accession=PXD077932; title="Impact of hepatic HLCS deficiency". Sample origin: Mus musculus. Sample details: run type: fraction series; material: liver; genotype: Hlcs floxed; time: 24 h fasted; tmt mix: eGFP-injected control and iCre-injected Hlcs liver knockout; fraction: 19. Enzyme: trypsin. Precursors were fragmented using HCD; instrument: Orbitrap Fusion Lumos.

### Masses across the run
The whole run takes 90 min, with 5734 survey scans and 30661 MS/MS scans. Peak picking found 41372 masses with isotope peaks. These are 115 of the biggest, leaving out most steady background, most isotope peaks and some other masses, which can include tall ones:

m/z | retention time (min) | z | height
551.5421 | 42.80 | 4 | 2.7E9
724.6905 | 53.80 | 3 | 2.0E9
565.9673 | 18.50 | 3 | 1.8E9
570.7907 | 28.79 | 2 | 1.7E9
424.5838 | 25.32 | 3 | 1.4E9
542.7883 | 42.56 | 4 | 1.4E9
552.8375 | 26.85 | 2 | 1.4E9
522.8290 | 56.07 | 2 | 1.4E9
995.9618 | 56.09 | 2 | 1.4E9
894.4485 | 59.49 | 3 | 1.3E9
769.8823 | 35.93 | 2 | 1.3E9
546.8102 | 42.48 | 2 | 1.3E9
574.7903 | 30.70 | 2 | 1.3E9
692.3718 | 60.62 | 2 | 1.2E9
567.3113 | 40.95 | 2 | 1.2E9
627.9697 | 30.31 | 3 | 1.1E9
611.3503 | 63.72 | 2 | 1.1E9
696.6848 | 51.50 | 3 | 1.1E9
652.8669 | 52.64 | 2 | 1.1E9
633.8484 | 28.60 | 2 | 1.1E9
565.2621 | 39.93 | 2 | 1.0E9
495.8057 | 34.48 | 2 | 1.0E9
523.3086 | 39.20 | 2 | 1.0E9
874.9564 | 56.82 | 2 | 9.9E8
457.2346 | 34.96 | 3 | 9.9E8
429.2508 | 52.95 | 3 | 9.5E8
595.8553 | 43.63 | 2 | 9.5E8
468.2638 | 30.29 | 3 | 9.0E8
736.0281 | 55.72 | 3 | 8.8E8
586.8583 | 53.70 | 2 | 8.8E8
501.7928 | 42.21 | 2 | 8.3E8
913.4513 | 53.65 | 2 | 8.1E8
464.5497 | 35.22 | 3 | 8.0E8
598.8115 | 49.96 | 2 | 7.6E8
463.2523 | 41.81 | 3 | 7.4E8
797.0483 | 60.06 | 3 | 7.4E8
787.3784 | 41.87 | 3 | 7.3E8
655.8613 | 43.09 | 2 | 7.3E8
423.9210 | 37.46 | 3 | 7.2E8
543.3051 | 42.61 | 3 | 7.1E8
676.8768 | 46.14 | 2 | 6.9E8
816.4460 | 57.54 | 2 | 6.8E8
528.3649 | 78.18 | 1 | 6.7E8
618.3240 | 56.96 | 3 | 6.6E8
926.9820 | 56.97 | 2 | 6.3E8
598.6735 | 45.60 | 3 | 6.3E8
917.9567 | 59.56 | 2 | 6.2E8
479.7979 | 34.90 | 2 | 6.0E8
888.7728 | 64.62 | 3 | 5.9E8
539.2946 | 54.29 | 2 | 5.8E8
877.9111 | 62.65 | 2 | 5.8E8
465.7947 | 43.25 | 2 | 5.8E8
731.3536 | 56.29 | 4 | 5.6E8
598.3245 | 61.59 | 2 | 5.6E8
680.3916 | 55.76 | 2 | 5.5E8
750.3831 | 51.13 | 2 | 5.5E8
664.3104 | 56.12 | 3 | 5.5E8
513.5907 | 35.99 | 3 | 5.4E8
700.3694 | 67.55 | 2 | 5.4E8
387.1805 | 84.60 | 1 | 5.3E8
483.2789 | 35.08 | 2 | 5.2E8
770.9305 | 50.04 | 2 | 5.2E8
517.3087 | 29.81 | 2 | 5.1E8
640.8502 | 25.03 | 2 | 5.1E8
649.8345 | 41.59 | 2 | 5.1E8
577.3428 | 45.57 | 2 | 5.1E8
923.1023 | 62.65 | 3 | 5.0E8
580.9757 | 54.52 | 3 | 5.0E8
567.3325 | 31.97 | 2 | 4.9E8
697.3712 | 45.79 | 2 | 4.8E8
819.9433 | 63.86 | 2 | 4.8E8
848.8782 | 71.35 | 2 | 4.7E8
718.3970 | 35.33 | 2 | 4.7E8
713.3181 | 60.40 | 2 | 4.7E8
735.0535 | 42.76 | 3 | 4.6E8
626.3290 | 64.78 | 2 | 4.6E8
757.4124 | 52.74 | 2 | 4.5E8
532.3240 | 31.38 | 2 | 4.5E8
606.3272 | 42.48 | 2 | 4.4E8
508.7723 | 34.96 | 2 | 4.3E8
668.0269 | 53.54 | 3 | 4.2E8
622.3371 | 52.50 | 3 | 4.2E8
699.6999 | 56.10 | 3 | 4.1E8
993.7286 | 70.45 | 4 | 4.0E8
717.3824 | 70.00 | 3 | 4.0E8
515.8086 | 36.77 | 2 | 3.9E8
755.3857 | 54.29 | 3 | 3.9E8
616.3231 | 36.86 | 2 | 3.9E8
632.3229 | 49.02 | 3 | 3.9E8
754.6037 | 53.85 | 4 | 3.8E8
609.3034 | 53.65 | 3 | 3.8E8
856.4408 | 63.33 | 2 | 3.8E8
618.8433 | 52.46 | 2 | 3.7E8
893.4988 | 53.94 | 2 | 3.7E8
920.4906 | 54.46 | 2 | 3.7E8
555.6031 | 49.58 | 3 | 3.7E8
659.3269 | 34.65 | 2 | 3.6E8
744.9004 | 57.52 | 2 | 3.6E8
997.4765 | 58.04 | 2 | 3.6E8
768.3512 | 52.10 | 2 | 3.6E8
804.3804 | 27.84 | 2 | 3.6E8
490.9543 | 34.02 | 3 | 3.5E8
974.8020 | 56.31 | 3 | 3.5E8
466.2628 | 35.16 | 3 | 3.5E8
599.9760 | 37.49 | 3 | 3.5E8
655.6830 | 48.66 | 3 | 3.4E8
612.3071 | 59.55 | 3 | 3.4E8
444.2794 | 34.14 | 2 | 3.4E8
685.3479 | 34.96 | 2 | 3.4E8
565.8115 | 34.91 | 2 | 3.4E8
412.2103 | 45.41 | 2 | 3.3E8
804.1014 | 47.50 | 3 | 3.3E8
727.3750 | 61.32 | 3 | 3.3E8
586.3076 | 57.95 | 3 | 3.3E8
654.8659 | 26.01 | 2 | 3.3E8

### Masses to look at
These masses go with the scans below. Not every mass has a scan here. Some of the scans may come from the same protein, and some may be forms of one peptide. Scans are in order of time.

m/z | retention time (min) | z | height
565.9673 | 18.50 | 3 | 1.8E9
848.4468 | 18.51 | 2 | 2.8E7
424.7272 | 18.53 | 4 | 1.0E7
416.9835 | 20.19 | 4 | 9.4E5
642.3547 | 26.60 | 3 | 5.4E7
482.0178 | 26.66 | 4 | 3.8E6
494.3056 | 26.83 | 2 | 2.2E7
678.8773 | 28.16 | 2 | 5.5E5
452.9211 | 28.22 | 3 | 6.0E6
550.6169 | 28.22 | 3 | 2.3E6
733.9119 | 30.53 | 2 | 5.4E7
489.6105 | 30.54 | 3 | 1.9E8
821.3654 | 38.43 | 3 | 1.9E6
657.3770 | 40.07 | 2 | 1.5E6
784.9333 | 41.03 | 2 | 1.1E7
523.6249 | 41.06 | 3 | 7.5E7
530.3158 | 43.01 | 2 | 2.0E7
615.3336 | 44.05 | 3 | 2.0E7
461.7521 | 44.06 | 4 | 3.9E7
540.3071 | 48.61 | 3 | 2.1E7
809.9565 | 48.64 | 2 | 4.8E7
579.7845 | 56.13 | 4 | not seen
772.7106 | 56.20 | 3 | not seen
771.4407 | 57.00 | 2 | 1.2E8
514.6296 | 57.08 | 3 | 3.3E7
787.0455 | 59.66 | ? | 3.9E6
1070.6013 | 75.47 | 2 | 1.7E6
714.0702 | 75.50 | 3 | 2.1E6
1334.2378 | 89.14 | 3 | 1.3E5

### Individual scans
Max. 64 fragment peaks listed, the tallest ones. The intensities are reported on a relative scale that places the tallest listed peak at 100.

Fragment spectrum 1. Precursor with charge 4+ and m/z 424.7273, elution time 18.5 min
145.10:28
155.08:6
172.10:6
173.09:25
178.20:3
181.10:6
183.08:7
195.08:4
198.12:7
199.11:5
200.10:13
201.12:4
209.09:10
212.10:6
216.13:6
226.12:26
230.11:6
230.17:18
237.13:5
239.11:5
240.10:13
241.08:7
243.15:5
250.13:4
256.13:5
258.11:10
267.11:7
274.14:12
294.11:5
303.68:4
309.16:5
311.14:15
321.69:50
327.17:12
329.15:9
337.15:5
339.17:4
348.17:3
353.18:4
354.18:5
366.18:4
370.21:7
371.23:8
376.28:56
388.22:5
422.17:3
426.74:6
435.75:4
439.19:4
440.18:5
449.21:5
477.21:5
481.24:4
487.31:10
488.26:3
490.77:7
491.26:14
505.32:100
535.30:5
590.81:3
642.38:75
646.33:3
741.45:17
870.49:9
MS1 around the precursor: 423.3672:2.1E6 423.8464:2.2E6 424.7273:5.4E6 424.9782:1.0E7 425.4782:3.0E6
Call: TATPQQAQEVHEK(tmt)
ID confidence: almost certain
Source protein: Triosephosphate isomerase (Tpi1, P17751)
Explained peaks:
ion	m/z
a2	145.10
b2-H2O	155.08
b2	173.09
internal TP-H2O	181.10
internal PQ-CO	198.12
internal TP	199.11
internal QA	200.10
internal PQ	226.12
internal QE-CO	230.11
cleaved tag	230.17
internal VH	237.13
internal HE-CO	239.11
internal QE-H2O	240.10
b3-H2O	256.13
internal QE	258.11
internal HE	267.11
b3	274.14
internal TPQ-H2O	309.16
internal AQE-H2O	311.14
y3^2+	321.69
internal TPQ	327.17
internal AQE	329.15
internal EVH-H2O	348.17
b4-H2O	353.18
internal PQQ	354.18
internal EVH	366.18
y4^2+	371.23
y1	376.28
y5-H2O^2+	426.74
y5^2+	435.75
b5-H2O	481.24
y2-H2O	487.31
y6-H2O^2+	490.77
y6-NH3^2+	491.26
y2	505.32
y7^2+	535.30
y8-NH3^2+	590.81
y3	642.38
y4	741.45
y5	870.49

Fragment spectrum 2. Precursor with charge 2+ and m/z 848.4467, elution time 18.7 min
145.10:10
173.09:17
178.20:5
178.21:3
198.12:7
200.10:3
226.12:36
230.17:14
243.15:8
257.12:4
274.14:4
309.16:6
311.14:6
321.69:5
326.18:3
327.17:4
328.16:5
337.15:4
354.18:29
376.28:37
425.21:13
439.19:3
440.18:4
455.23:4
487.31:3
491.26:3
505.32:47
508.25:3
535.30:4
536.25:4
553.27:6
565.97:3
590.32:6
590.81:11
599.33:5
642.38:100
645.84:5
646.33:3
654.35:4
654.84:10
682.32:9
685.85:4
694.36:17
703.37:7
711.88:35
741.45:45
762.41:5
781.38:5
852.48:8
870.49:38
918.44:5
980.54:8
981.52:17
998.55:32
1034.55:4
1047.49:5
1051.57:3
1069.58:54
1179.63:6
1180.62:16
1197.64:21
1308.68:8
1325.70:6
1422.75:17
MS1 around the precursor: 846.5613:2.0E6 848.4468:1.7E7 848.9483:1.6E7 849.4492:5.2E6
The same neutral mass as scan 1, at another charge and at about the same time. Shared peaks include scan 1's b2, b3, y1, y2, y3, y4, y5 and y7^2+.
Call: TATPQQAQEVHEK(tmt)
ID confidence: almost certain
Source protein: Triosephosphate isomerase (Tpi1, P17751)
Explained peaks:
ion	m/z
a2	145.10
b2	173.09
internal PQ-CO	198.12
internal QA	200.10
internal PQ	226.12
cleaved tag	230.17
internal QQ	257.12
b3	274.14
internal TPQ-H2O	309.16
internal TPQ	327.17
internal QQA	328.16
internal PQQ	354.18
y1	376.28
internal PQQA	425.21
internal TPQQ	455.23
y2-H2O	487.31
y6-NH3^2+	491.26
y2	505.32
y7^2+	535.30
internal PQQAQ	553.27
y8-H2O^2+	590.32
y8-NH3^2+	590.81
y8^2+	599.33
y3	642.38
y9-H2O^2+	654.35
y9-NH3^2+	654.84
internal PQQAQE	682.32
y10-NH3^2+	703.37
y10^2+	711.88
y4	741.45
y11^2+	762.41
y5-H2O	852.48
y5	870.49
y6-H2O	980.54
y6-NH3	981.52
y6	998.55
y7-H2O	1051.57
y7	1069.58
y8-H2O	1179.63
y8-NH3	1180.62
y8	1197.64
y9-NH3	1308.68
y9	1325.70
y10	1422.75

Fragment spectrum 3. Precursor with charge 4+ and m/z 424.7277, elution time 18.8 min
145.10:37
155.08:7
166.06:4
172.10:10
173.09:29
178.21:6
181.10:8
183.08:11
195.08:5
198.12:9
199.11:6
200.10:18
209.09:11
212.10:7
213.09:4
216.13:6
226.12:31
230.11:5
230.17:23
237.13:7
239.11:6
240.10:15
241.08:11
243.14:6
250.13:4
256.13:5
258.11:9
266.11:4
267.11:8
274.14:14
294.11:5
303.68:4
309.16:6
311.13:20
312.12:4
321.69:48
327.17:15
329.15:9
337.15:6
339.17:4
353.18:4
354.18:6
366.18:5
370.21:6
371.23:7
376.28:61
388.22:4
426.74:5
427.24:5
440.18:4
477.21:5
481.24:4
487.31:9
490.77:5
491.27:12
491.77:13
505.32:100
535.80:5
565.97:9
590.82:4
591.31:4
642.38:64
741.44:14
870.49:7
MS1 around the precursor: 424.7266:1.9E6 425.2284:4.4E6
Same precursor as scan 1 and at about the same time. Shared peaks include scan 1's b3, y1, y2, y3, y3^2+, y4, y4^2+ and y5.
Call: TATPQQAQEVHEK(tmt)
ID confidence: almost certain
Source protein: Triosephosphate isomerase (Tpi1, P17751)
Explained peaks:
ion	m/z
a2	145.10
b2-H2O	155.08
b2	173.09
internal TP-H2O	181.10
internal PQ-CO	198.12
internal TP	199.11
internal QA	200.10
internal PQ	226.12
internal QE-CO	230.11
cleaved tag	230.17
internal VH	237.13
internal HE-CO	239.11
internal QE-H2O	240.10
b3-H2O	256.13
internal QE	258.11
internal HE	267.11
b3	274.14
internal TPQ-H2O	309.16
internal AQE-H2O	311.13
y3^2+	321.69
internal TPQ	327.17
internal AQE	329.15
b4-H2O	353.18
internal PQQ	354.18
internal EVH	366.18
y4^2+	371.23
y1	376.28
y5-H2O^2+	426.74
b5-H2O	481.24
y2-H2O	487.31
y6-H2O^2+	490.77
y6-NH3^2+	491.27
y6-NH3^2+ isotope	491.77
y2	505.32
parent^3+	565.97
y8-NH3^2+	590.82
y8-NH3^2+ isotope	591.31
y3	642.38
y4	741.44
y5	870.49

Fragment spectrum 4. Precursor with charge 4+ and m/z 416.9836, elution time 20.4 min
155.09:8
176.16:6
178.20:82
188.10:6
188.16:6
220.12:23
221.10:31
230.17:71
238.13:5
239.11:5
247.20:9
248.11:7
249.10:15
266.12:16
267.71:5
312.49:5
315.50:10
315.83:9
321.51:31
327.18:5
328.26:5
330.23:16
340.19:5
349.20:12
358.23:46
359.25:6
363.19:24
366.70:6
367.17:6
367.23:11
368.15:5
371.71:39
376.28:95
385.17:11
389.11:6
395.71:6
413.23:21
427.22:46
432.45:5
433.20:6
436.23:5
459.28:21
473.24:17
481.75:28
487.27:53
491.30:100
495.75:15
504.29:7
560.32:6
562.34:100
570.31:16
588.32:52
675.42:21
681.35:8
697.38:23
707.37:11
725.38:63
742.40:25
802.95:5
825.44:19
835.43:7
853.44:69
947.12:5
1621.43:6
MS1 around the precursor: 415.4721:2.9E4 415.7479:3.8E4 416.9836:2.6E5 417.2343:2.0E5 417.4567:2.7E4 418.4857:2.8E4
Call: (tmt)-QETHQHLADK(tmt)
ID confidence: almost certain
Source protein: Small ribosomal subunit protein uS5m (Mrps5, Q99N87)
Explained peaks:
ion	m/z
internal TH-H2O	221.10
cleaved tag	230.17
internal HQ-CO	238.13
internal TH	239.11
internal HQ	266.12
a1	330.23
b1	358.23
y1-NH3	359.25
b4^2+	363.19
internal THQ	367.17
y1	376.28
b5^2+	427.22
a2	459.28
b2	487.27
y2	491.30
b6^2+	495.75
a3	560.32
y3	562.34
b3-H2O	570.31
b3	588.32
y4	675.42
a4	697.38
b4-H2O	707.37
b4	725.38
a5	825.44
b5-H2O	835.43
b5	853.44

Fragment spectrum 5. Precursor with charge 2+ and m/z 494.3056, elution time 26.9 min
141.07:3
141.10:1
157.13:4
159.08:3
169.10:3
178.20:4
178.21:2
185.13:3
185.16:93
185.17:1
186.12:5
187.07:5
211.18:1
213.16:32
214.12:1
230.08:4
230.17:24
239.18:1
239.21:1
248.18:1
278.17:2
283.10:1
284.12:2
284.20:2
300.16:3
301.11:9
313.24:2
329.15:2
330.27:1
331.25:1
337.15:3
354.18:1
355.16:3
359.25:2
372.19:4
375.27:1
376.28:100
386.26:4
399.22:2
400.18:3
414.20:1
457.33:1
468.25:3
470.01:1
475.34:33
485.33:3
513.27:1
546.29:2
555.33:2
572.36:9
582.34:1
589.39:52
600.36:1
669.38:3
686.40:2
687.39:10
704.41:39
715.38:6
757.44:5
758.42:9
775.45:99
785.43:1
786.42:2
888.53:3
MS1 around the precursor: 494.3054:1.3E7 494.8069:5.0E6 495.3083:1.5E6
Call: VIADNVK(tmt)
ID confidence: almost certain
Source protein: Triosephosphate isomerase (Tpi1, P17751)
Explained peaks:
ion	m/z
internal IA-CO	157.13
internal AD-CO	159.08
internal IA	185.13
a2	185.16
internal NV-CO	186.12
internal AD	187.07
b2	213.16
internal NV	214.12
internal DN	230.08
cleaved tag	230.17
b3	284.20
internal IAD	300.16
internal ADN	301.11
internal DNV	329.15
y1-NH3	359.25
y1	376.28
b4	399.22
internal ADNV	400.18
internal IADN	414.20
y2-H2O	457.33
y2	475.34
b5	513.27
y3-NH3	572.36
y3	589.39
y4-H2O	686.40
y4-NH3	687.39
y4	704.41
y5-H2O	757.44
y5-NH3	758.42
y5	775.45
y6	888.53

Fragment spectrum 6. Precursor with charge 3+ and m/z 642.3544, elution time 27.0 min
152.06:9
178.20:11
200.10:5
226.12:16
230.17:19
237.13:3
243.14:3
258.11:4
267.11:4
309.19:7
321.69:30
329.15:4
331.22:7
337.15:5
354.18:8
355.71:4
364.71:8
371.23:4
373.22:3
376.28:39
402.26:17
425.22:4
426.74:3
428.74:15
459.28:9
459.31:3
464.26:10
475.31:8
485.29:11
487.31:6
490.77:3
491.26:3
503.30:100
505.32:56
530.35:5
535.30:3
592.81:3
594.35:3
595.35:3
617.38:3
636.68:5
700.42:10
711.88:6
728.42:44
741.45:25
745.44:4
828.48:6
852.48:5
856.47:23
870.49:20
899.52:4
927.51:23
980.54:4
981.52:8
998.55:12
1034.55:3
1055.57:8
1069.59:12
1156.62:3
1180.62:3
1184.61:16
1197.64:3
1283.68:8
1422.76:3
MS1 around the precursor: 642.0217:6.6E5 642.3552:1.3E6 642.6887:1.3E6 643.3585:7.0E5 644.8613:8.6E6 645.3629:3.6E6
Compared with scan 3, the neutral mass is about 229.16 Da heavier. The peaks in common include that scan's y1, y2, y3^2+, y4, y4^2+ and y5. Moved by the same mass: scan 3's b2 to 402.26, b3 to 503.30.
Call: (tmt)-TATPQQAQEVHEK(tmt)
ID confidence: almost certain
Source protein: Triosephosphate isomerase (Tpi1, P17751)
Explained peaks:
ion	m/z
internal QA	200.10
internal PQ	226.12
cleaved tag	230.17
internal VH	237.13
internal QE	258.11
internal HE	267.11
y3^2+	321.69
internal AQE	329.15
b1	331.22
internal PQQ	354.18
y4^2+	371.23
y1	376.28
b2	402.26
internal PQQA	425.22
y5-H2O^2+	426.74
a3	475.31
b3-H2O	485.29
y2-H2O	487.31
y6-H2O^2+	490.77
y6-NH3^2+	491.26
b3	503.30
y2	505.32
y7^2+	535.30
parent-NH3^3+	636.68
a5	700.42
y10^2+	711.88
b5	728.42
y4	741.45
a6	828.48
y5-H2O	852.48
b6	856.47
y5	870.49
a7	899.52
b7	927.51
y6-H2O	980.54
y6-NH3	981.52
y6	998.55
b8	1055.57
y7	1069.59
a9	1156.62
y8-NH3	1180.62
b9	1184.61
y8	1197.64
b10	1283.68
y10	1422.76

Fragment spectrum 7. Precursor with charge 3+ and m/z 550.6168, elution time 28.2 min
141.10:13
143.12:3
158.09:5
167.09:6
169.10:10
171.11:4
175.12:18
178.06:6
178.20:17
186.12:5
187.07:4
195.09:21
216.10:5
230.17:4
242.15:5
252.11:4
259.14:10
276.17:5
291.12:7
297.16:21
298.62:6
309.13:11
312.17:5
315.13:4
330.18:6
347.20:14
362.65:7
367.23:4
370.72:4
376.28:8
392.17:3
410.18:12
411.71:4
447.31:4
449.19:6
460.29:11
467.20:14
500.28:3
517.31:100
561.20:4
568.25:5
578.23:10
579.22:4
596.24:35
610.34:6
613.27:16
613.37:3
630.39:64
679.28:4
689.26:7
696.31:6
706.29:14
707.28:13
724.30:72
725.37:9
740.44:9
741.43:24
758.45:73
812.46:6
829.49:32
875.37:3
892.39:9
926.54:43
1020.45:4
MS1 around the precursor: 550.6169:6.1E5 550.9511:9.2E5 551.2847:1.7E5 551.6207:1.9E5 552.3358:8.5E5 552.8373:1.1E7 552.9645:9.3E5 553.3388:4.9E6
Call: GHNTGEQPAQLGLATR
ID confidence: almost certain
Source protein: Phosphatidate phosphatase LPIN1 (Lpin1, Q91ZP3)
Explained peaks:
ion	m/z
internal PA-CO	141.10
internal LG-CO	143.12
y1-NH3	158.09
a2	167.09
internal PA	169.10
internal LG	171.11
y1	175.12
internal GE	187.07
b2	195.09
internal NT	216.10
internal QL	242.15
internal HN	252.11
y2-NH3	259.14
y2	276.17
b3-H2O	291.12
internal QPA	297.16
b6^2+	298.62
b3	309.13
internal GEQ	315.13
y3-NH3	330.18
y3	347.20
b7^2+	362.65
y7-H2O^2+	370.72
b4-H2O	392.17
b4	410.18
b5-H2O	449.19
y4	460.29
b5	467.20
y5-NH3	500.28
y5	517.31
a6	568.25
b6-H2O	578.23
b6-NH3	579.22
b6	596.24
y6-NH3	613.37
y6	630.39
a7	696.31
b7-H2O	706.29
b7-NH3	707.28
b7	724.30
y7-H2O	740.44
y7-NH3	741.43
y7	758.45
y8-NH3	812.46
y8	829.49
b9-NH3	875.37
b9	892.39
y9	926.54
b10	1020.45

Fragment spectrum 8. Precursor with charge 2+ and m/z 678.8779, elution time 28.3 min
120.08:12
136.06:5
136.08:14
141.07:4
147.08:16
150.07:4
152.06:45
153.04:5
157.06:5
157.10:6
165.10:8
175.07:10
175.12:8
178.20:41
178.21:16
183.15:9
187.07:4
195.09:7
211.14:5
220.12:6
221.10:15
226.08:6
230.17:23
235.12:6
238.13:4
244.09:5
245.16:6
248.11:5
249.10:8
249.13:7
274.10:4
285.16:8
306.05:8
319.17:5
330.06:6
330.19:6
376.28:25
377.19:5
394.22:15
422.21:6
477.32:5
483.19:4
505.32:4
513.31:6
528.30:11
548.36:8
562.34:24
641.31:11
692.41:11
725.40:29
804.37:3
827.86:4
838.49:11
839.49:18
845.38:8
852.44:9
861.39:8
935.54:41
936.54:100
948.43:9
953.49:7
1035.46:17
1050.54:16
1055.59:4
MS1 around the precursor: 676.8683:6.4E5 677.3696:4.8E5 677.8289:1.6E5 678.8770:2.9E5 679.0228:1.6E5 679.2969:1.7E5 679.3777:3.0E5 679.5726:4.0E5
Call: GVQHPLYGEK(tmt)
ID confidence: almost certain
Source protein: Solute carrier organic anion transporter family member 1A1 (Slco1a1, Q9QXZ6)
Explained peaks:
ion	m/z
Imm-Y	136.08
b2	157.10
cleaved tag	230.17
b3	285.16
y1	376.28
a4	394.22
b4	422.21
y2	505.32
y3	562.34
y4	725.40
y5	838.49
b8	852.44
y6	935.54

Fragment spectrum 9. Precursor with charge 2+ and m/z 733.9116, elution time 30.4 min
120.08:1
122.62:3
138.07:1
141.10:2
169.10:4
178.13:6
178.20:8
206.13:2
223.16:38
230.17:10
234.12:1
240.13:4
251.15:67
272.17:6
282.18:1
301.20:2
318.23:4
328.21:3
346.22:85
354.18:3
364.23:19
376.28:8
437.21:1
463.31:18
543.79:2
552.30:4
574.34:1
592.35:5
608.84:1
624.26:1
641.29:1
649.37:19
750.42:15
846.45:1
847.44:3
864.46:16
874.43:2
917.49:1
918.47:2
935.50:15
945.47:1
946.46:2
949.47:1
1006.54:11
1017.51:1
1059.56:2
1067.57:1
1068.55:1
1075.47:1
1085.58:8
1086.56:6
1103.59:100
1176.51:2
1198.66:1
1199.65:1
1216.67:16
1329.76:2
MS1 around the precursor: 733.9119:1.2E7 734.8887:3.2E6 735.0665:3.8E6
Call: HLIPAANTGESK(tmt)
ID confidence: almost certain
Source protein: 14-3-3 protein epsilon (Ywhae, P62259)
Explained peaks:
ion	m/z
internal PA-CO	141.10
internal PA	169.10
a2	223.16
cleaved tag	230.17
internal PAA	240.13
b2	251.15
internal IPA	282.18
b3-H2O	346.22
internal PAAN	354.18
b3	364.23
y1	376.28
y2	463.31
y9-NH3^2+	543.79
y9^2+	552.30
y3-H2O	574.34
y3	592.35
y10^2+	608.84
y4	649.37
y5	750.42
y6-H2O	846.45
y6-NH3	847.44
y6	864.46
y7-H2O	917.49
y7-NH3	918.47
y7	935.50
y8	1006.54
y9-H2O	1085.58
y9-NH3	1086.56
y9	1103.59
y10-H2O	1198.66
y10-NH3	1199.65
y10	1216.67
y11	1329.76

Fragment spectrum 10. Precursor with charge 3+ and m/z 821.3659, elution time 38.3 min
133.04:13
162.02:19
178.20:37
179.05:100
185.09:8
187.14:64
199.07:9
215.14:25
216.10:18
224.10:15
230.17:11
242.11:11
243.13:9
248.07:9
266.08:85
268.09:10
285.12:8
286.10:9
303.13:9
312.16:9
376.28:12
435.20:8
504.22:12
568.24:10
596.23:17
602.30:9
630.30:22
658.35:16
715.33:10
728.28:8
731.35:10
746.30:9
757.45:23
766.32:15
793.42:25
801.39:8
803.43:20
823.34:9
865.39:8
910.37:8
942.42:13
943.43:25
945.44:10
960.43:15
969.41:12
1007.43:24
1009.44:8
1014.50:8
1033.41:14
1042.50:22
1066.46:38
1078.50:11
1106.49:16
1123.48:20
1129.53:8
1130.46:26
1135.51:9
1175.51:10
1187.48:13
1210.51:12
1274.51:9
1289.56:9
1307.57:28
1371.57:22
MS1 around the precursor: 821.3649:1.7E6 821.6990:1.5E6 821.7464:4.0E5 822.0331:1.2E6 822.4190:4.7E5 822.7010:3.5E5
Call: TLSQSSESGTLPSGPPGHTM(ox)EVSC(cam)
ID confidence: about even
Could also be: TLSQSSESGTLPSGPP(ox)GHTMEVSC(cam) (less likely)
Source protein: Protein NDRG2 (Ndrg2, Q9QYG0)
Explained peaks (top candidate):
ion	m/z
Imm-C(cam)	133.04
y1	179.05
a2	187.14
b2	215.14
internal PSG-H2O	224.10
internal PSG	242.11
y2-H2O	248.07
y2	266.08
internal SQS-H2O	285.12
internal SQS	303.13
b7-H2O	715.33
y17^2+	865.39
b10-H2O	960.43
y9-CH4SO	969.41
y9	1033.41
y10-CH4SO	1066.46
y11-CH4SO	1123.48
y10	1130.46
y11	1187.48
y12-CH4SO	1210.51
y12	1274.51
y13-CH4SO	1307.57
y13	1371.57

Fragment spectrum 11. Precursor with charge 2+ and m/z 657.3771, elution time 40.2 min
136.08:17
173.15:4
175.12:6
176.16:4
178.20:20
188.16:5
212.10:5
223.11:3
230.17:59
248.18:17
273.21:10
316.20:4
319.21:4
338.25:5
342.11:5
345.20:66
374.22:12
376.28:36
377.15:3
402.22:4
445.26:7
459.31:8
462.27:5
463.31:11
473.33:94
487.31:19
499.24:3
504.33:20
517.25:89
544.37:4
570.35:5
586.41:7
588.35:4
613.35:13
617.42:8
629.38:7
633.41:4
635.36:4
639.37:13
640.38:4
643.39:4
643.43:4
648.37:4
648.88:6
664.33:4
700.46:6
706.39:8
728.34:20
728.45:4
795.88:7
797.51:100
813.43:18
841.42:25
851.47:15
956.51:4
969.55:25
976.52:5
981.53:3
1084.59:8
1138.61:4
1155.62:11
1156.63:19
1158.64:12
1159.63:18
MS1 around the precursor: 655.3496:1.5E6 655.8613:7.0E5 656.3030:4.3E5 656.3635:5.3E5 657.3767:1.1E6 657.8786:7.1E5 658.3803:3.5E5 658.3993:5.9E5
Call: (tmt)-N(deam)GDPGGLPK(tmt)
ID confidence: almost certain
Source protein: Phosphatidate phosphatase LPIN1 (Lpin1, Q91ZP3)
Explained peaks:
ion	m/z
internal PGG	212.10
cleaved tag	230.17
b1	345.20
a2	374.22
y1	376.28
b2	402.22
y2	473.33
b3-H2O	499.24
b3	517.25
y3	586.41
y4	643.43
parent-H2O^2+	648.37
parent-H2O^2+ isotope	648.88
y5	700.46
b6	728.34
y6	797.51
a7	813.43
b7	841.42
y8	969.55

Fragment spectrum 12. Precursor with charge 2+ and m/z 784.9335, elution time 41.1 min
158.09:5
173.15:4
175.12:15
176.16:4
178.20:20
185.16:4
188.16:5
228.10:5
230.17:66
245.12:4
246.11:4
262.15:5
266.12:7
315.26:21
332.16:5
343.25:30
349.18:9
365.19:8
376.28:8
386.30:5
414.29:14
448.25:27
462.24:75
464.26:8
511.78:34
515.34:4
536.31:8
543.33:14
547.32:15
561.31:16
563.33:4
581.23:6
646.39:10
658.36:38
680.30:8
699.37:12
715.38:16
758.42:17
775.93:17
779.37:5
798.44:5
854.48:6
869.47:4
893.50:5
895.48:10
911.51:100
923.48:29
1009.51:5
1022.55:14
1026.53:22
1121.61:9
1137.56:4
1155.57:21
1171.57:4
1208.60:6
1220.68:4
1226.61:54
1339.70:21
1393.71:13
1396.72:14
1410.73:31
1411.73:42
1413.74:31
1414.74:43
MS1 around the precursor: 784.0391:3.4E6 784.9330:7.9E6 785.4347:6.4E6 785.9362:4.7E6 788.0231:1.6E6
Call: (tmt)-LAEDGAHVVVSSR
ID confidence: almost certain
Source protein: Dehydrogenase/reductase SDR family member 4 (Dhrs4, Q99LB2)
Explained peaks:
ion	m/z
y1-NH3	158.09
y1	175.12
cleaved tag	230.17
y2-NH3	245.12
y2	262.15
internal GAH	266.12
a1	315.26
y3-NH3	332.16
b1	343.25
y3	349.18
internal GAHV	365.19
a2	386.30
b2	414.29
y4	448.25
b7^2+	462.24
b8^2+	511.78
a3	515.34
b3	543.33
y5	547.32
b9^2+	561.31
y6	646.39
b4	658.36
b5	715.38
parent-H2O^2+	775.93
y8	854.48
y9-H2O	893.50
a7	895.48
y9	911.51
b7	923.48
y10-NH3	1009.51
b8	1022.55
y10	1026.53
b9	1121.61
y11-H2O	1137.56
y11	1155.57
y12-H2O	1208.60
b10	1220.68
y12	1226.61

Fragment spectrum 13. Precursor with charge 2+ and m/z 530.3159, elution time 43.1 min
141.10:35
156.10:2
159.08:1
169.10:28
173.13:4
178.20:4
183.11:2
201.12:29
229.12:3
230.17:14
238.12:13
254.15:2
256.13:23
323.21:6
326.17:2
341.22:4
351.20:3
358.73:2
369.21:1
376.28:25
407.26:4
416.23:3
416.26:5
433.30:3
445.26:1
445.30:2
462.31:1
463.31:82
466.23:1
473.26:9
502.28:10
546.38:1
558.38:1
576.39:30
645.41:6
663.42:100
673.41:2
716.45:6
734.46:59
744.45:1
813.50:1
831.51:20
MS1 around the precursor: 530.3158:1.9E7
Call: DIPASLSK(tmt)
ID confidence: almost certain
Source protein: Cytochrome P450 2C44 (Cyp2c23, E9Q5K4)
Explained peaks:
ion	m/z
internal PA-CO	141.10
internal AS	159.08
internal PA	169.10
a2	201.12
b2	229.12
cleaved tag	230.17
internal PAS-H2O	238.12
internal PAS	256.13
y4-H2O^2+	323.21
b3	326.17
y5-H2O^2+	358.73
internal IPAS	369.21
y1	376.28
y6-H2O^2+	407.26
y6^2+	416.26
y2-H2O	445.30
y2	463.31
b5-H2O	466.23
y3-H2O	558.38
y3	576.39
y4-H2O	645.41
y4	663.42
y5-H2O	716.45
y5	734.46
y6-H2O	813.50
y6	831.51

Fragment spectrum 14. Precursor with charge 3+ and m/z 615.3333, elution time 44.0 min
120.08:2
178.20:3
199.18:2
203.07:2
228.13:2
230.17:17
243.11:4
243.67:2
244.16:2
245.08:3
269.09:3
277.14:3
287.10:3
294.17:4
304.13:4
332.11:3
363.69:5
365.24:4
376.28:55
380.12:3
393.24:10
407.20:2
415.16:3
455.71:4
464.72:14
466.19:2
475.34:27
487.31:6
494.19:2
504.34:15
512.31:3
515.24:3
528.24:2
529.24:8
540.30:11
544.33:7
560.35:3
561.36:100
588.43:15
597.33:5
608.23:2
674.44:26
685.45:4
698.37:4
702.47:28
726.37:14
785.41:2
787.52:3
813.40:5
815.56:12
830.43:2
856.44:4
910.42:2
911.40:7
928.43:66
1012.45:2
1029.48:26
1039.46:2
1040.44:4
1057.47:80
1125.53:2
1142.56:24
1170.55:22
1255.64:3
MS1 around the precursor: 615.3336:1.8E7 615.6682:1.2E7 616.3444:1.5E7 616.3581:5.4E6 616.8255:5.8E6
Call: RHVFGESDELIGQK(tmt)
ID confidence: almost certain
Source protein: Triosephosphate isomerase (Tpi1, P17751)
Explained peaks:
ion	m/z
Imm-F	120.08
internal SD	203.07
cleaved tag	230.17
y2-NH3^2+	244.16
internal DE	245.08
b2-NH3	277.14
b2	294.17
internal ESD	332.11
b6^2+	363.69
a3	365.24
y1	376.28
b3	393.24
b7^2+	407.20
b8-H2O^2+	455.71
b8^2+	464.72
y2-NH3	487.31
y2	504.34
a4	512.31
b9^2+	529.24
b4	540.30
y3-NH3	544.33
y3	561.36
b5	597.33
y4	674.44
a6	698.37
b6	726.37
a7	785.41
y5	787.52
b7	813.40
b8-H2O	910.42
b8-NH3	911.40
b8	928.43
a9	1029.48
b9-H2O	1039.46
b9-NH3	1040.44
b9	1057.47
a10	1142.56
b10	1170.55

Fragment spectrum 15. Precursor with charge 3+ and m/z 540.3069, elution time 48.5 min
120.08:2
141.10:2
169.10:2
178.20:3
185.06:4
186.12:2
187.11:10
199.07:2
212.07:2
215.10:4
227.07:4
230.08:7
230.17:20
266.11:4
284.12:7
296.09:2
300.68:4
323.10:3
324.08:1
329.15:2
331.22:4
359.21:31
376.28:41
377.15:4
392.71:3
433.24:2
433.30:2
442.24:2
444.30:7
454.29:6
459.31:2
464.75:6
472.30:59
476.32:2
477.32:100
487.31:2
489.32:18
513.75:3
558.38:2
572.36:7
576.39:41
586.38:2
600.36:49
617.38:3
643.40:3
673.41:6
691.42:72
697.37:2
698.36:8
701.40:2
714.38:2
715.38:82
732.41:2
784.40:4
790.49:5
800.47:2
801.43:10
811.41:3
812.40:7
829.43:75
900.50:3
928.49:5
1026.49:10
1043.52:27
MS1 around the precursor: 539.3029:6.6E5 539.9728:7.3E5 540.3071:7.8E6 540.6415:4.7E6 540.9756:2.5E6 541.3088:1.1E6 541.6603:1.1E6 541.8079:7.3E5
Call: (tmt)-ELQDNVDVTK(tmt)
ID confidence: almost certain
Source protein: Solute carrier organic anion transporter family member 1A1 (Slco1a1, Q9QXZ6)
Explained peaks:
ion	m/z
internal VD-CO	187.11
internal VD	215.10
internal DN	230.08
cleaved tag	230.17
internal DNV	329.15
a1	331.22
b1	359.21
y1	376.28
a2	444.30
b2-H2O	454.29
y2-H2O	459.31
b2	472.30
y2	477.32
y3-H2O	558.38
a3	572.36
y3	576.39
b3	600.36
y4-H2O	673.41
y4	691.42
b4-H2O	697.37
b4-NH3	698.36
b4	715.38
y5	790.49
a5	801.43
b5-H2O	811.41
b5-NH3	812.40
b5	829.43
a6	900.50
b6	928.49
b7-NH3	1026.49
b7	1043.52

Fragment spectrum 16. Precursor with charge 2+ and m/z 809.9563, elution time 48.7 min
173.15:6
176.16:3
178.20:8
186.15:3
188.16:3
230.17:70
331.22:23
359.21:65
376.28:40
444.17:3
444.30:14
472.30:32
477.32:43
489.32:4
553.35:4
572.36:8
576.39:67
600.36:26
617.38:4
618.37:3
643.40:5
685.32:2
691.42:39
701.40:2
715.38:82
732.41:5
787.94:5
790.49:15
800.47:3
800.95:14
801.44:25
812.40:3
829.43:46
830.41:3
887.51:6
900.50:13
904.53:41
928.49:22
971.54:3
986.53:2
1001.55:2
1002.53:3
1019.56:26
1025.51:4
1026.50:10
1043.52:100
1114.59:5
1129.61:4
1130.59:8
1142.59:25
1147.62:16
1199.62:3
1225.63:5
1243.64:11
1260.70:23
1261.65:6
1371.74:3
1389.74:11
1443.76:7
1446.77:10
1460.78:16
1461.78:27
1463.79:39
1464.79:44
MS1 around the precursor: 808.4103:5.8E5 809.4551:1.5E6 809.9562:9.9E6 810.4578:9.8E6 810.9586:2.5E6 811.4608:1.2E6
The same neutral mass as scan 15, in a different charge state and at about the same time. Recurring here: that scan's b5, b6, b7, y1, y2, y3, y4 and y5.
Call: (tmt)-ELQDNVDVTK(tmt)
ID confidence: almost certain
Source protein: Solute carrier organic anion transporter family member 1A1 (Slco1a1, Q9QXZ6)
Explained peaks:
ion	m/z
cleaved tag	230.17
a1	331.22
b1	359.21
y1	376.28
internal DNVD	444.17
a2	444.30
b2	472.30
y2	477.32
a3	572.36
y3	576.39
b3	600.36
y4	691.42
b4	715.38
y5	790.49
parent-H2O^2+	800.95
parent-NH3^2+	801.44
b5-NH3	812.40
b5	829.43
y6-NH3	887.51
a6	900.50
y6	904.53
b6	928.49
y7-H2O	1001.55
y7-NH3	1002.53
y7	1019.56
b7-H2O	1025.51
b7-NH3	1026.50
b7	1043.52
a8	1114.59
y8-H2O	1129.61
y8-NH3	1130.59
b8	1142.59
y8	1147.62
b9-H2O	1225.63
b9	1243.64
y9	1260.70

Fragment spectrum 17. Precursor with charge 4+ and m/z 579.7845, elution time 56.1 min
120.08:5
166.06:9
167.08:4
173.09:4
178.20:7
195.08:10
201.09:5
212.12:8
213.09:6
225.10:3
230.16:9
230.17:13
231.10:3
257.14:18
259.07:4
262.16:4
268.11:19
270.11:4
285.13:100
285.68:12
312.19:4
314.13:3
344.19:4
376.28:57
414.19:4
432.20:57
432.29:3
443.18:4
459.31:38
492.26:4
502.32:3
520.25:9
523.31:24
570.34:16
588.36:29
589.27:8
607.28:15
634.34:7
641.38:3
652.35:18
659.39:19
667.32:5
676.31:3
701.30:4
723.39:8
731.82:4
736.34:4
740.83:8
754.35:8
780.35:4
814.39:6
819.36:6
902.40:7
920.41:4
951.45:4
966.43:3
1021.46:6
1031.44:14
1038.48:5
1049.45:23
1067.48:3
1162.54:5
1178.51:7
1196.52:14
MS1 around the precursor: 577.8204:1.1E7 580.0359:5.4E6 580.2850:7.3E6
Call: FHFPGDIHSPDTELAEM(ox)K(tmt)
ID confidence: almost certain
Source protein: Solute carrier organic anion transporter family member 1A1 (Slco1a1, Q9QXZ6)
Explained peaks:
ion	m/z
Imm-F	120.08
internal AE-CO	173.09
internal AE	201.09
internal PD	213.09
internal HS	225.10
y2-CH4SO^2+	230.16
cleaved tag	230.17
internal TE	231.10
a2	257.14
y2^2+	262.16
internal PGD	270.11
b2	285.13
internal PDT	314.13
y1	376.28
b3-H2O	414.19
b3	432.20
internal PDTE	443.18
y2-CH4SO	459.31
internal PGDIH	520.25
y2	523.31
y3-CH4SO	588.36
internal PGDIHS	607.28
y3-H2O	634.34
y3	652.35
y4-CH4SO	659.39
b12^2+	676.31
b6	701.30
y4	723.39
b13-H2O^2+	731.82
b13^2+	740.83
b7	814.39
b8	951.45
b9	1038.48

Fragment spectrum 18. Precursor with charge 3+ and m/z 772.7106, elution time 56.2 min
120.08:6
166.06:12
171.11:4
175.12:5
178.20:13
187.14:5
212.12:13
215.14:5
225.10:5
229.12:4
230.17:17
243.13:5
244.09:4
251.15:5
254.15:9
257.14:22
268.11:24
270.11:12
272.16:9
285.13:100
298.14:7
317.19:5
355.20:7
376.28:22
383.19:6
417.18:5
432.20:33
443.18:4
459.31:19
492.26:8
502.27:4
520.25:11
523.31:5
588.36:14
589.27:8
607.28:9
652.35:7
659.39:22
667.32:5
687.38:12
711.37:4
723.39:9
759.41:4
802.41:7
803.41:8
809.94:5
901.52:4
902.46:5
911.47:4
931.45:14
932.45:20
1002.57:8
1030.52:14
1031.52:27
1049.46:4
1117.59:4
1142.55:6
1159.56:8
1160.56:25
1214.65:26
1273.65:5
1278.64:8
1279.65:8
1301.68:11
Same neutral mass as scan 17, in a different charge state and at about the same time. Shared peaks include that scan's b2, b3, y1, y2, y3 and y4.
Call: FHFPGDIHSPDTELAEM(ox)K(tmt)
ID confidence: highly likely
Source protein: Solute carrier organic anion transporter family member 1A1 (Slco1a1, Q9QXZ6)
Explained peaks:
ion	m/z
Imm-F	120.08
cleaved tag	230.17
a2	257.14
internal PGD	270.11
b2	285.13
y1	376.28
internal PGDI	383.19
internal FPGD	417.18
b3	432.20
internal PDTE	443.18
y2-CH4SO	459.31
internal PGDIH	520.25
y2	523.31
y3-CH4SO	588.36
internal PGDIHS	607.28
y3	652.35
y4-CH4SO	659.39
y4	723.39
y6-CH4SO	901.52
y7-CH4SO	1002.57
y8-CH4SO	1117.59
y9-CH4SO	1214.65
y9	1278.64
y9 isotope	1279.65
y10-CH4SO	1301.68

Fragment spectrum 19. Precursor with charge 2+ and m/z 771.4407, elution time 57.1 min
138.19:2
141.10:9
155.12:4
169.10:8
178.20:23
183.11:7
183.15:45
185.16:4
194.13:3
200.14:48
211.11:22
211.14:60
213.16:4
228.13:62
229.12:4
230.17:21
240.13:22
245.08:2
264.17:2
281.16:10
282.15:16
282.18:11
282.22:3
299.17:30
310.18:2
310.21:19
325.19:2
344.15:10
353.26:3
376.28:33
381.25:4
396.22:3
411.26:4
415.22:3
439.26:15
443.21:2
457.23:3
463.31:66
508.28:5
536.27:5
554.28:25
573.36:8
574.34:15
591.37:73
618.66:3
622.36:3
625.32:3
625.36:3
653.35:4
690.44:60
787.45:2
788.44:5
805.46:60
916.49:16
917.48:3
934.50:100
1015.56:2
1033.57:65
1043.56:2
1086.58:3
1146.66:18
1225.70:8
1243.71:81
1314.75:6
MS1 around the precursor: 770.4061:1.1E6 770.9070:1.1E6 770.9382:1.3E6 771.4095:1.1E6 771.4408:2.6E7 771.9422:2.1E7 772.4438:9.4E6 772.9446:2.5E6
Call: NLAPLVEDVQSK(tmt)
ID confidence: almost certain
Source protein: Apolipoprotein A-IV (Apoa4, P06728)
Explained peaks:
ion	m/z
internal AP-CO	141.10
internal AP	169.10
internal PL-CO	183.15
internal LV-CO	185.16
a2	200.14
b2-NH3	211.11
internal PL	211.14
internal LV	213.16
b2	228.13
internal VE	229.12
cleaved tag	230.17
internal ED	245.08
b3-H2O	281.16
b3-NH3	282.15
internal LAP	282.18
b3	299.17
internal PLV	310.21
internal VED	344.15
y1	376.28
internal APLV	381.25
b4	396.22
internal PLVE	439.26
internal VEDV	443.21
internal LVED	457.23
y2	463.31
internal PLVED	554.28
y3-H2O	573.36
y3-NH3	574.34
y3	591.37
y9^2+	622.36
internal PLVEDV	653.35
y4	690.44
y5-H2O	787.45
y5-NH3	788.44
y5	805.46
y6-H2O	916.49
y6-NH3	917.48
y6	934.50
y7-H2O	1015.56
y7	1033.57
y8	1146.66
y9-H2O	1225.70
y9	1243.71
y10	1314.75

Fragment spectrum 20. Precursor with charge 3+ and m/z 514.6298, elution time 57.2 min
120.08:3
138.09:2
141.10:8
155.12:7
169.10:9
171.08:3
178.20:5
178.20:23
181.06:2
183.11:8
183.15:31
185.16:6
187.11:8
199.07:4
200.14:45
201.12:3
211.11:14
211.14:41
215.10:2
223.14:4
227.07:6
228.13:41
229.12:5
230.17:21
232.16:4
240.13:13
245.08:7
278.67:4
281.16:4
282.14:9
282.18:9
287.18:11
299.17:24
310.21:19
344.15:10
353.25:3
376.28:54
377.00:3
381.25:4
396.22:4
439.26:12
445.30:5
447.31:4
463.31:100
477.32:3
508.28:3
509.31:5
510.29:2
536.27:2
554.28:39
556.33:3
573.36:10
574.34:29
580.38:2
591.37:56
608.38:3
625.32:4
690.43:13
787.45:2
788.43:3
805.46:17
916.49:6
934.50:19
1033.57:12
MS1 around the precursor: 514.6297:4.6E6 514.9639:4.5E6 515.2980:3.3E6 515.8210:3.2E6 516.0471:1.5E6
Same neutral mass as scan 19, in a different charge state and at about the same time. Shared peaks include scan 19's b4, y1, y2, y3, y4, y5, y6 and y7.
Call: NLAPLVEDVQSK(tmt)
ID confidence: almost certain
Source protein: Apolipoprotein A-IV (Apoa4, P06728)
Explained peaks:
ion	m/z
internal AP-CO	141.10
internal AP	169.10
internal PL-CO	183.15
internal DV-CO	187.11
a2	200.14
internal VE-CO	201.12
b2-NH3	211.11
internal PL	211.14
internal DV	215.10
internal ED-H2O	227.07
b2	228.13
internal VE	229.12
cleaved tag	230.17
y2^2+	232.16
internal ED	245.08
b3-H2O	281.16
b3-NH3	282.14
internal LAP	282.18
y3-H2O^2+	287.18
b3	299.17
internal PLV	310.21
internal VED	344.15
y1	376.28
internal APLV	381.25
b4	396.22
internal PLVE	439.26
y2-H2O	445.30
y2	463.31
b5	509.31
internal PLVED	554.28
y3-H2O	573.36
y3-NH3	574.34
a6	580.38
y3	591.37
b6	608.38
y4	690.43
y5-H2O	787.45
y5-NH3	788.43
y5	805.46
y6-H2O	916.49
y6	934.50
y7	1033.57

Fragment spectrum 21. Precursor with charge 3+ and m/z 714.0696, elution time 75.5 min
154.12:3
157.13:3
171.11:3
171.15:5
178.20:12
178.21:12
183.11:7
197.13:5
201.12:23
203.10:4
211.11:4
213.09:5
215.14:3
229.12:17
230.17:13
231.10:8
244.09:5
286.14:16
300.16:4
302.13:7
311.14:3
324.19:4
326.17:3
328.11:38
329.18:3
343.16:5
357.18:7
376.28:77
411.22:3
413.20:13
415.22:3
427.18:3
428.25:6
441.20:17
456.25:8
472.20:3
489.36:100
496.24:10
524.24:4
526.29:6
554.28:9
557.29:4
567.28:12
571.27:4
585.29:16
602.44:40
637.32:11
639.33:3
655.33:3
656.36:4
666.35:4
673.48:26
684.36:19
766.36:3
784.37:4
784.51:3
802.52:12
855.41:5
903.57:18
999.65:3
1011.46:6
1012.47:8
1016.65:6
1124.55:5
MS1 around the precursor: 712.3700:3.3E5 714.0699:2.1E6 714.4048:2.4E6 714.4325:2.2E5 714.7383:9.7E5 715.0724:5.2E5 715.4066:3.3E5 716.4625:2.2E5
Call: EVLGDAVPDDILTEAILK(tmt)
ID confidence: almost certain
Source protein: HBS1-like protein (Hbs1l, Q69ZS7)
Explained peaks:
ion	m/z
internal LG	171.11
internal VP	197.13
a2	201.12
internal TE-CO	203.10
b2-H2O	211.11
internal PD	213.09
internal LT	215.14
b2	229.12
cleaved tag	230.17
internal TE	231.10
internal GDA	244.09
internal LGD	286.14
internal TEA	302.13
b3-H2O	324.19
internal PDD	328.11
internal GDAV	343.16
internal LGDA	357.18
y1	376.28
internal LTEA	415.22
internal VPDD	427.18
internal PDDI	441.20
y2	489.36
b5-H2O	496.24
internal PDDIL	554.28
a6	557.29
b6-H2O	567.28
b6	585.29
y3	602.44
internal PDDILT	655.33
a7	656.36
b7-H2O	666.35
y4	673.48
b7	684.36
y5-H2O	784.51
y5	802.52
y6	903.57
b10	1011.46
b10 isotope	1012.47
y7	1016.65
b11	1124.55

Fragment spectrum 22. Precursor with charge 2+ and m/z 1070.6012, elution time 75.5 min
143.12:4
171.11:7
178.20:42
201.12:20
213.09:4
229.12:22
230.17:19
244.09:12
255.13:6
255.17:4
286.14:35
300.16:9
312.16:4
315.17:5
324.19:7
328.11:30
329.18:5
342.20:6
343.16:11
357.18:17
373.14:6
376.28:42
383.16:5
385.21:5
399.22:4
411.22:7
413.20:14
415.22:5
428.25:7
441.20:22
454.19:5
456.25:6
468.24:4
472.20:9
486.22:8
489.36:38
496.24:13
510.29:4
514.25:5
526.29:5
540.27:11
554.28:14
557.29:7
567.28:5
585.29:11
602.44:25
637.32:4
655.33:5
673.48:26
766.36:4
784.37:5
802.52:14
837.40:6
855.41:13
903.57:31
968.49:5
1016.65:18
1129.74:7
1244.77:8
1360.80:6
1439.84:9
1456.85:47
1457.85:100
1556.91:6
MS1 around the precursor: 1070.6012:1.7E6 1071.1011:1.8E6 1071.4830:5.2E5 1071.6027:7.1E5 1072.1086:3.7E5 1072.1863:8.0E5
The same neutral mass as scan 21, at another charge and at about the same time. The peaks in common include scan 21's b6, y1, y2, y3, y4, y5, y6 and y7.
Call: EVLGDAVPDDILTEAILK(tmt)
ID confidence: almost certain
Source protein: HBS1-like protein (Hbs1l, Q69ZS7)
Explained peaks:
ion	m/z
internal LG-CO	143.12
internal LG	171.11
a2	201.12
internal PD	213.09
b2	229.12
cleaved tag	230.17
internal GDA	244.09
internal LGD	286.14
internal VPD	312.16
b3-H2O	324.19
internal PDD	328.11
b3	342.20
internal GDAV	343.16
internal LGDA	357.18
y1	376.28
internal VLGD	385.21
b4	399.22
internal LTEA	415.22
internal PDDI	441.20
y2	489.36
b5-H2O	496.24
b5	514.25
internal PDDIL	554.28
a6	557.29
b6-H2O	567.28
b6	585.29
y3	602.44
internal PDDILT	655.33
y4	673.48
y5	802.52
y6	903.57
y7	1016.65
y8	1129.74
y9	1244.77
y11	1456.85

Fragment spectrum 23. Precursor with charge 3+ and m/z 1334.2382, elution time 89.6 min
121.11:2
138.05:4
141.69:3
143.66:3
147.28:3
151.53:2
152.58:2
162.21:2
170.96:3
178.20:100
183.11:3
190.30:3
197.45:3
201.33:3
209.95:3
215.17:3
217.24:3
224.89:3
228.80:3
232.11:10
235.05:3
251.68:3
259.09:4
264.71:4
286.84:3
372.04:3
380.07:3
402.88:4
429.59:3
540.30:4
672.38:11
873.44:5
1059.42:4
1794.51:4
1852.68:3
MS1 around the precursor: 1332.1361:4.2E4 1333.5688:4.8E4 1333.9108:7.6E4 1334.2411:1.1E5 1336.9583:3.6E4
Call: none found

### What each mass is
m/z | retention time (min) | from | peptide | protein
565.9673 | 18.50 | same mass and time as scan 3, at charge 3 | TATPQQAQEVHEK(tmt) | Tpi1
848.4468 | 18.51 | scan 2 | TATPQQAQEVHEK(tmt) | Tpi1
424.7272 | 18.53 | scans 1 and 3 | TATPQQAQEVHEK(tmt) | Tpi1
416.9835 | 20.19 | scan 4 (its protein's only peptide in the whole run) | (tmt)-QETHQHLADK(tmt) | Mrps5 (rests on one peptide)
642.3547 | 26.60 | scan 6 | (tmt)-TATPQQAQEVHEK(tmt) | Tpi1
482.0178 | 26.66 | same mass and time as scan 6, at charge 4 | (tmt)-TATPQQAQEVHEK(tmt) | Tpi1
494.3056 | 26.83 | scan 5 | VIADNVK(tmt) | Tpi1
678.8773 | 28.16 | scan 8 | GVQHPLYGEK(tmt) | Slco1a1
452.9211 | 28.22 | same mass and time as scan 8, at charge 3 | GVQHPLYGEK(tmt) | Slco1a1
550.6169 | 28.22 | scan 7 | GHNTGEQPAQLGLATR | Lpin1
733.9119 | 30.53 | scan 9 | HLIPAANTGESK(tmt) | Ywhae
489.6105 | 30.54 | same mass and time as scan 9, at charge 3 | HLIPAANTGESK(tmt) | Ywhae
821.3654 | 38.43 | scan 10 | TLSQSSESGTLPSGPPGHTM(ox)EVSC(cam) (site uncertain) | Ndrg2
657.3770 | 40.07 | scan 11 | (tmt)-N(deam)GDPGGLPK(tmt) | Lpin1
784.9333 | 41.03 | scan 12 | (tmt)-LAEDGAHVVVSSR | Dhrs4
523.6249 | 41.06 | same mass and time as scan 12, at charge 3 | (tmt)-LAEDGAHVVVSSR | Dhrs4
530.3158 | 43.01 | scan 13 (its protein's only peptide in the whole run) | DIPASLSK(tmt) | Cyp2c23 (rests on one peptide)
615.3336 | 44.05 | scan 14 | RHVFGESDELIGQK(tmt) | Tpi1
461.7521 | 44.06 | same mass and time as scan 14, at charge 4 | RHVFGESDELIGQK(tmt) | Tpi1
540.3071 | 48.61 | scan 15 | (tmt)-ELQDNVDVTK(tmt) | Slco1a1
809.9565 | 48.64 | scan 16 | (tmt)-ELQDNVDVTK(tmt) | Slco1a1
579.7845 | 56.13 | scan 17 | FHFPGDIHSPDTELAEM(ox)K(tmt) | Slco1a1
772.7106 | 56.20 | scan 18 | FHFPGDIHSPDTELAEM(ox)K(tmt) | Slco1a1
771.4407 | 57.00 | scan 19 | NLAPLVEDVQSK(tmt) | Apoa4
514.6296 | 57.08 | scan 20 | NLAPLVEDVQSK(tmt) | Apoa4
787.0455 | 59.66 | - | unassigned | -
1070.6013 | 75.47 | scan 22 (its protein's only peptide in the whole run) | EVLGDAVPDDILTEAILK(tmt) | Hbs1l (rests on one peptide)
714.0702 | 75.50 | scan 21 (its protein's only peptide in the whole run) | EVLGDAVPDDILTEAILK(tmt) | Hbs1l (rests on one peptide)
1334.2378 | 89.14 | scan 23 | unassigned | -

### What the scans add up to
- Scans 1, 2, 3, 5, 6 and 14: 3 peptides of Triosephosphate isomerase (Tpi1, P17751). These scans cover residues 100-113, 150-156 and 176-188 of its 249 residues.
- Scans 7 and 11: 2 peptides of Phosphatidate phosphatase LPIN1 (Lpin1, Q91ZP3). These scans cover residues 451-459 and 612-627 of its 924 residues.
- Scans 8, 15, 16, 17 and 18: 3 peptides of Solute carrier organic anion transporter family member 1A1 (Slco1a1, Q9QXZ6). These scans cover residues 274-283, 424-433 and 626-643 of its 670 residues.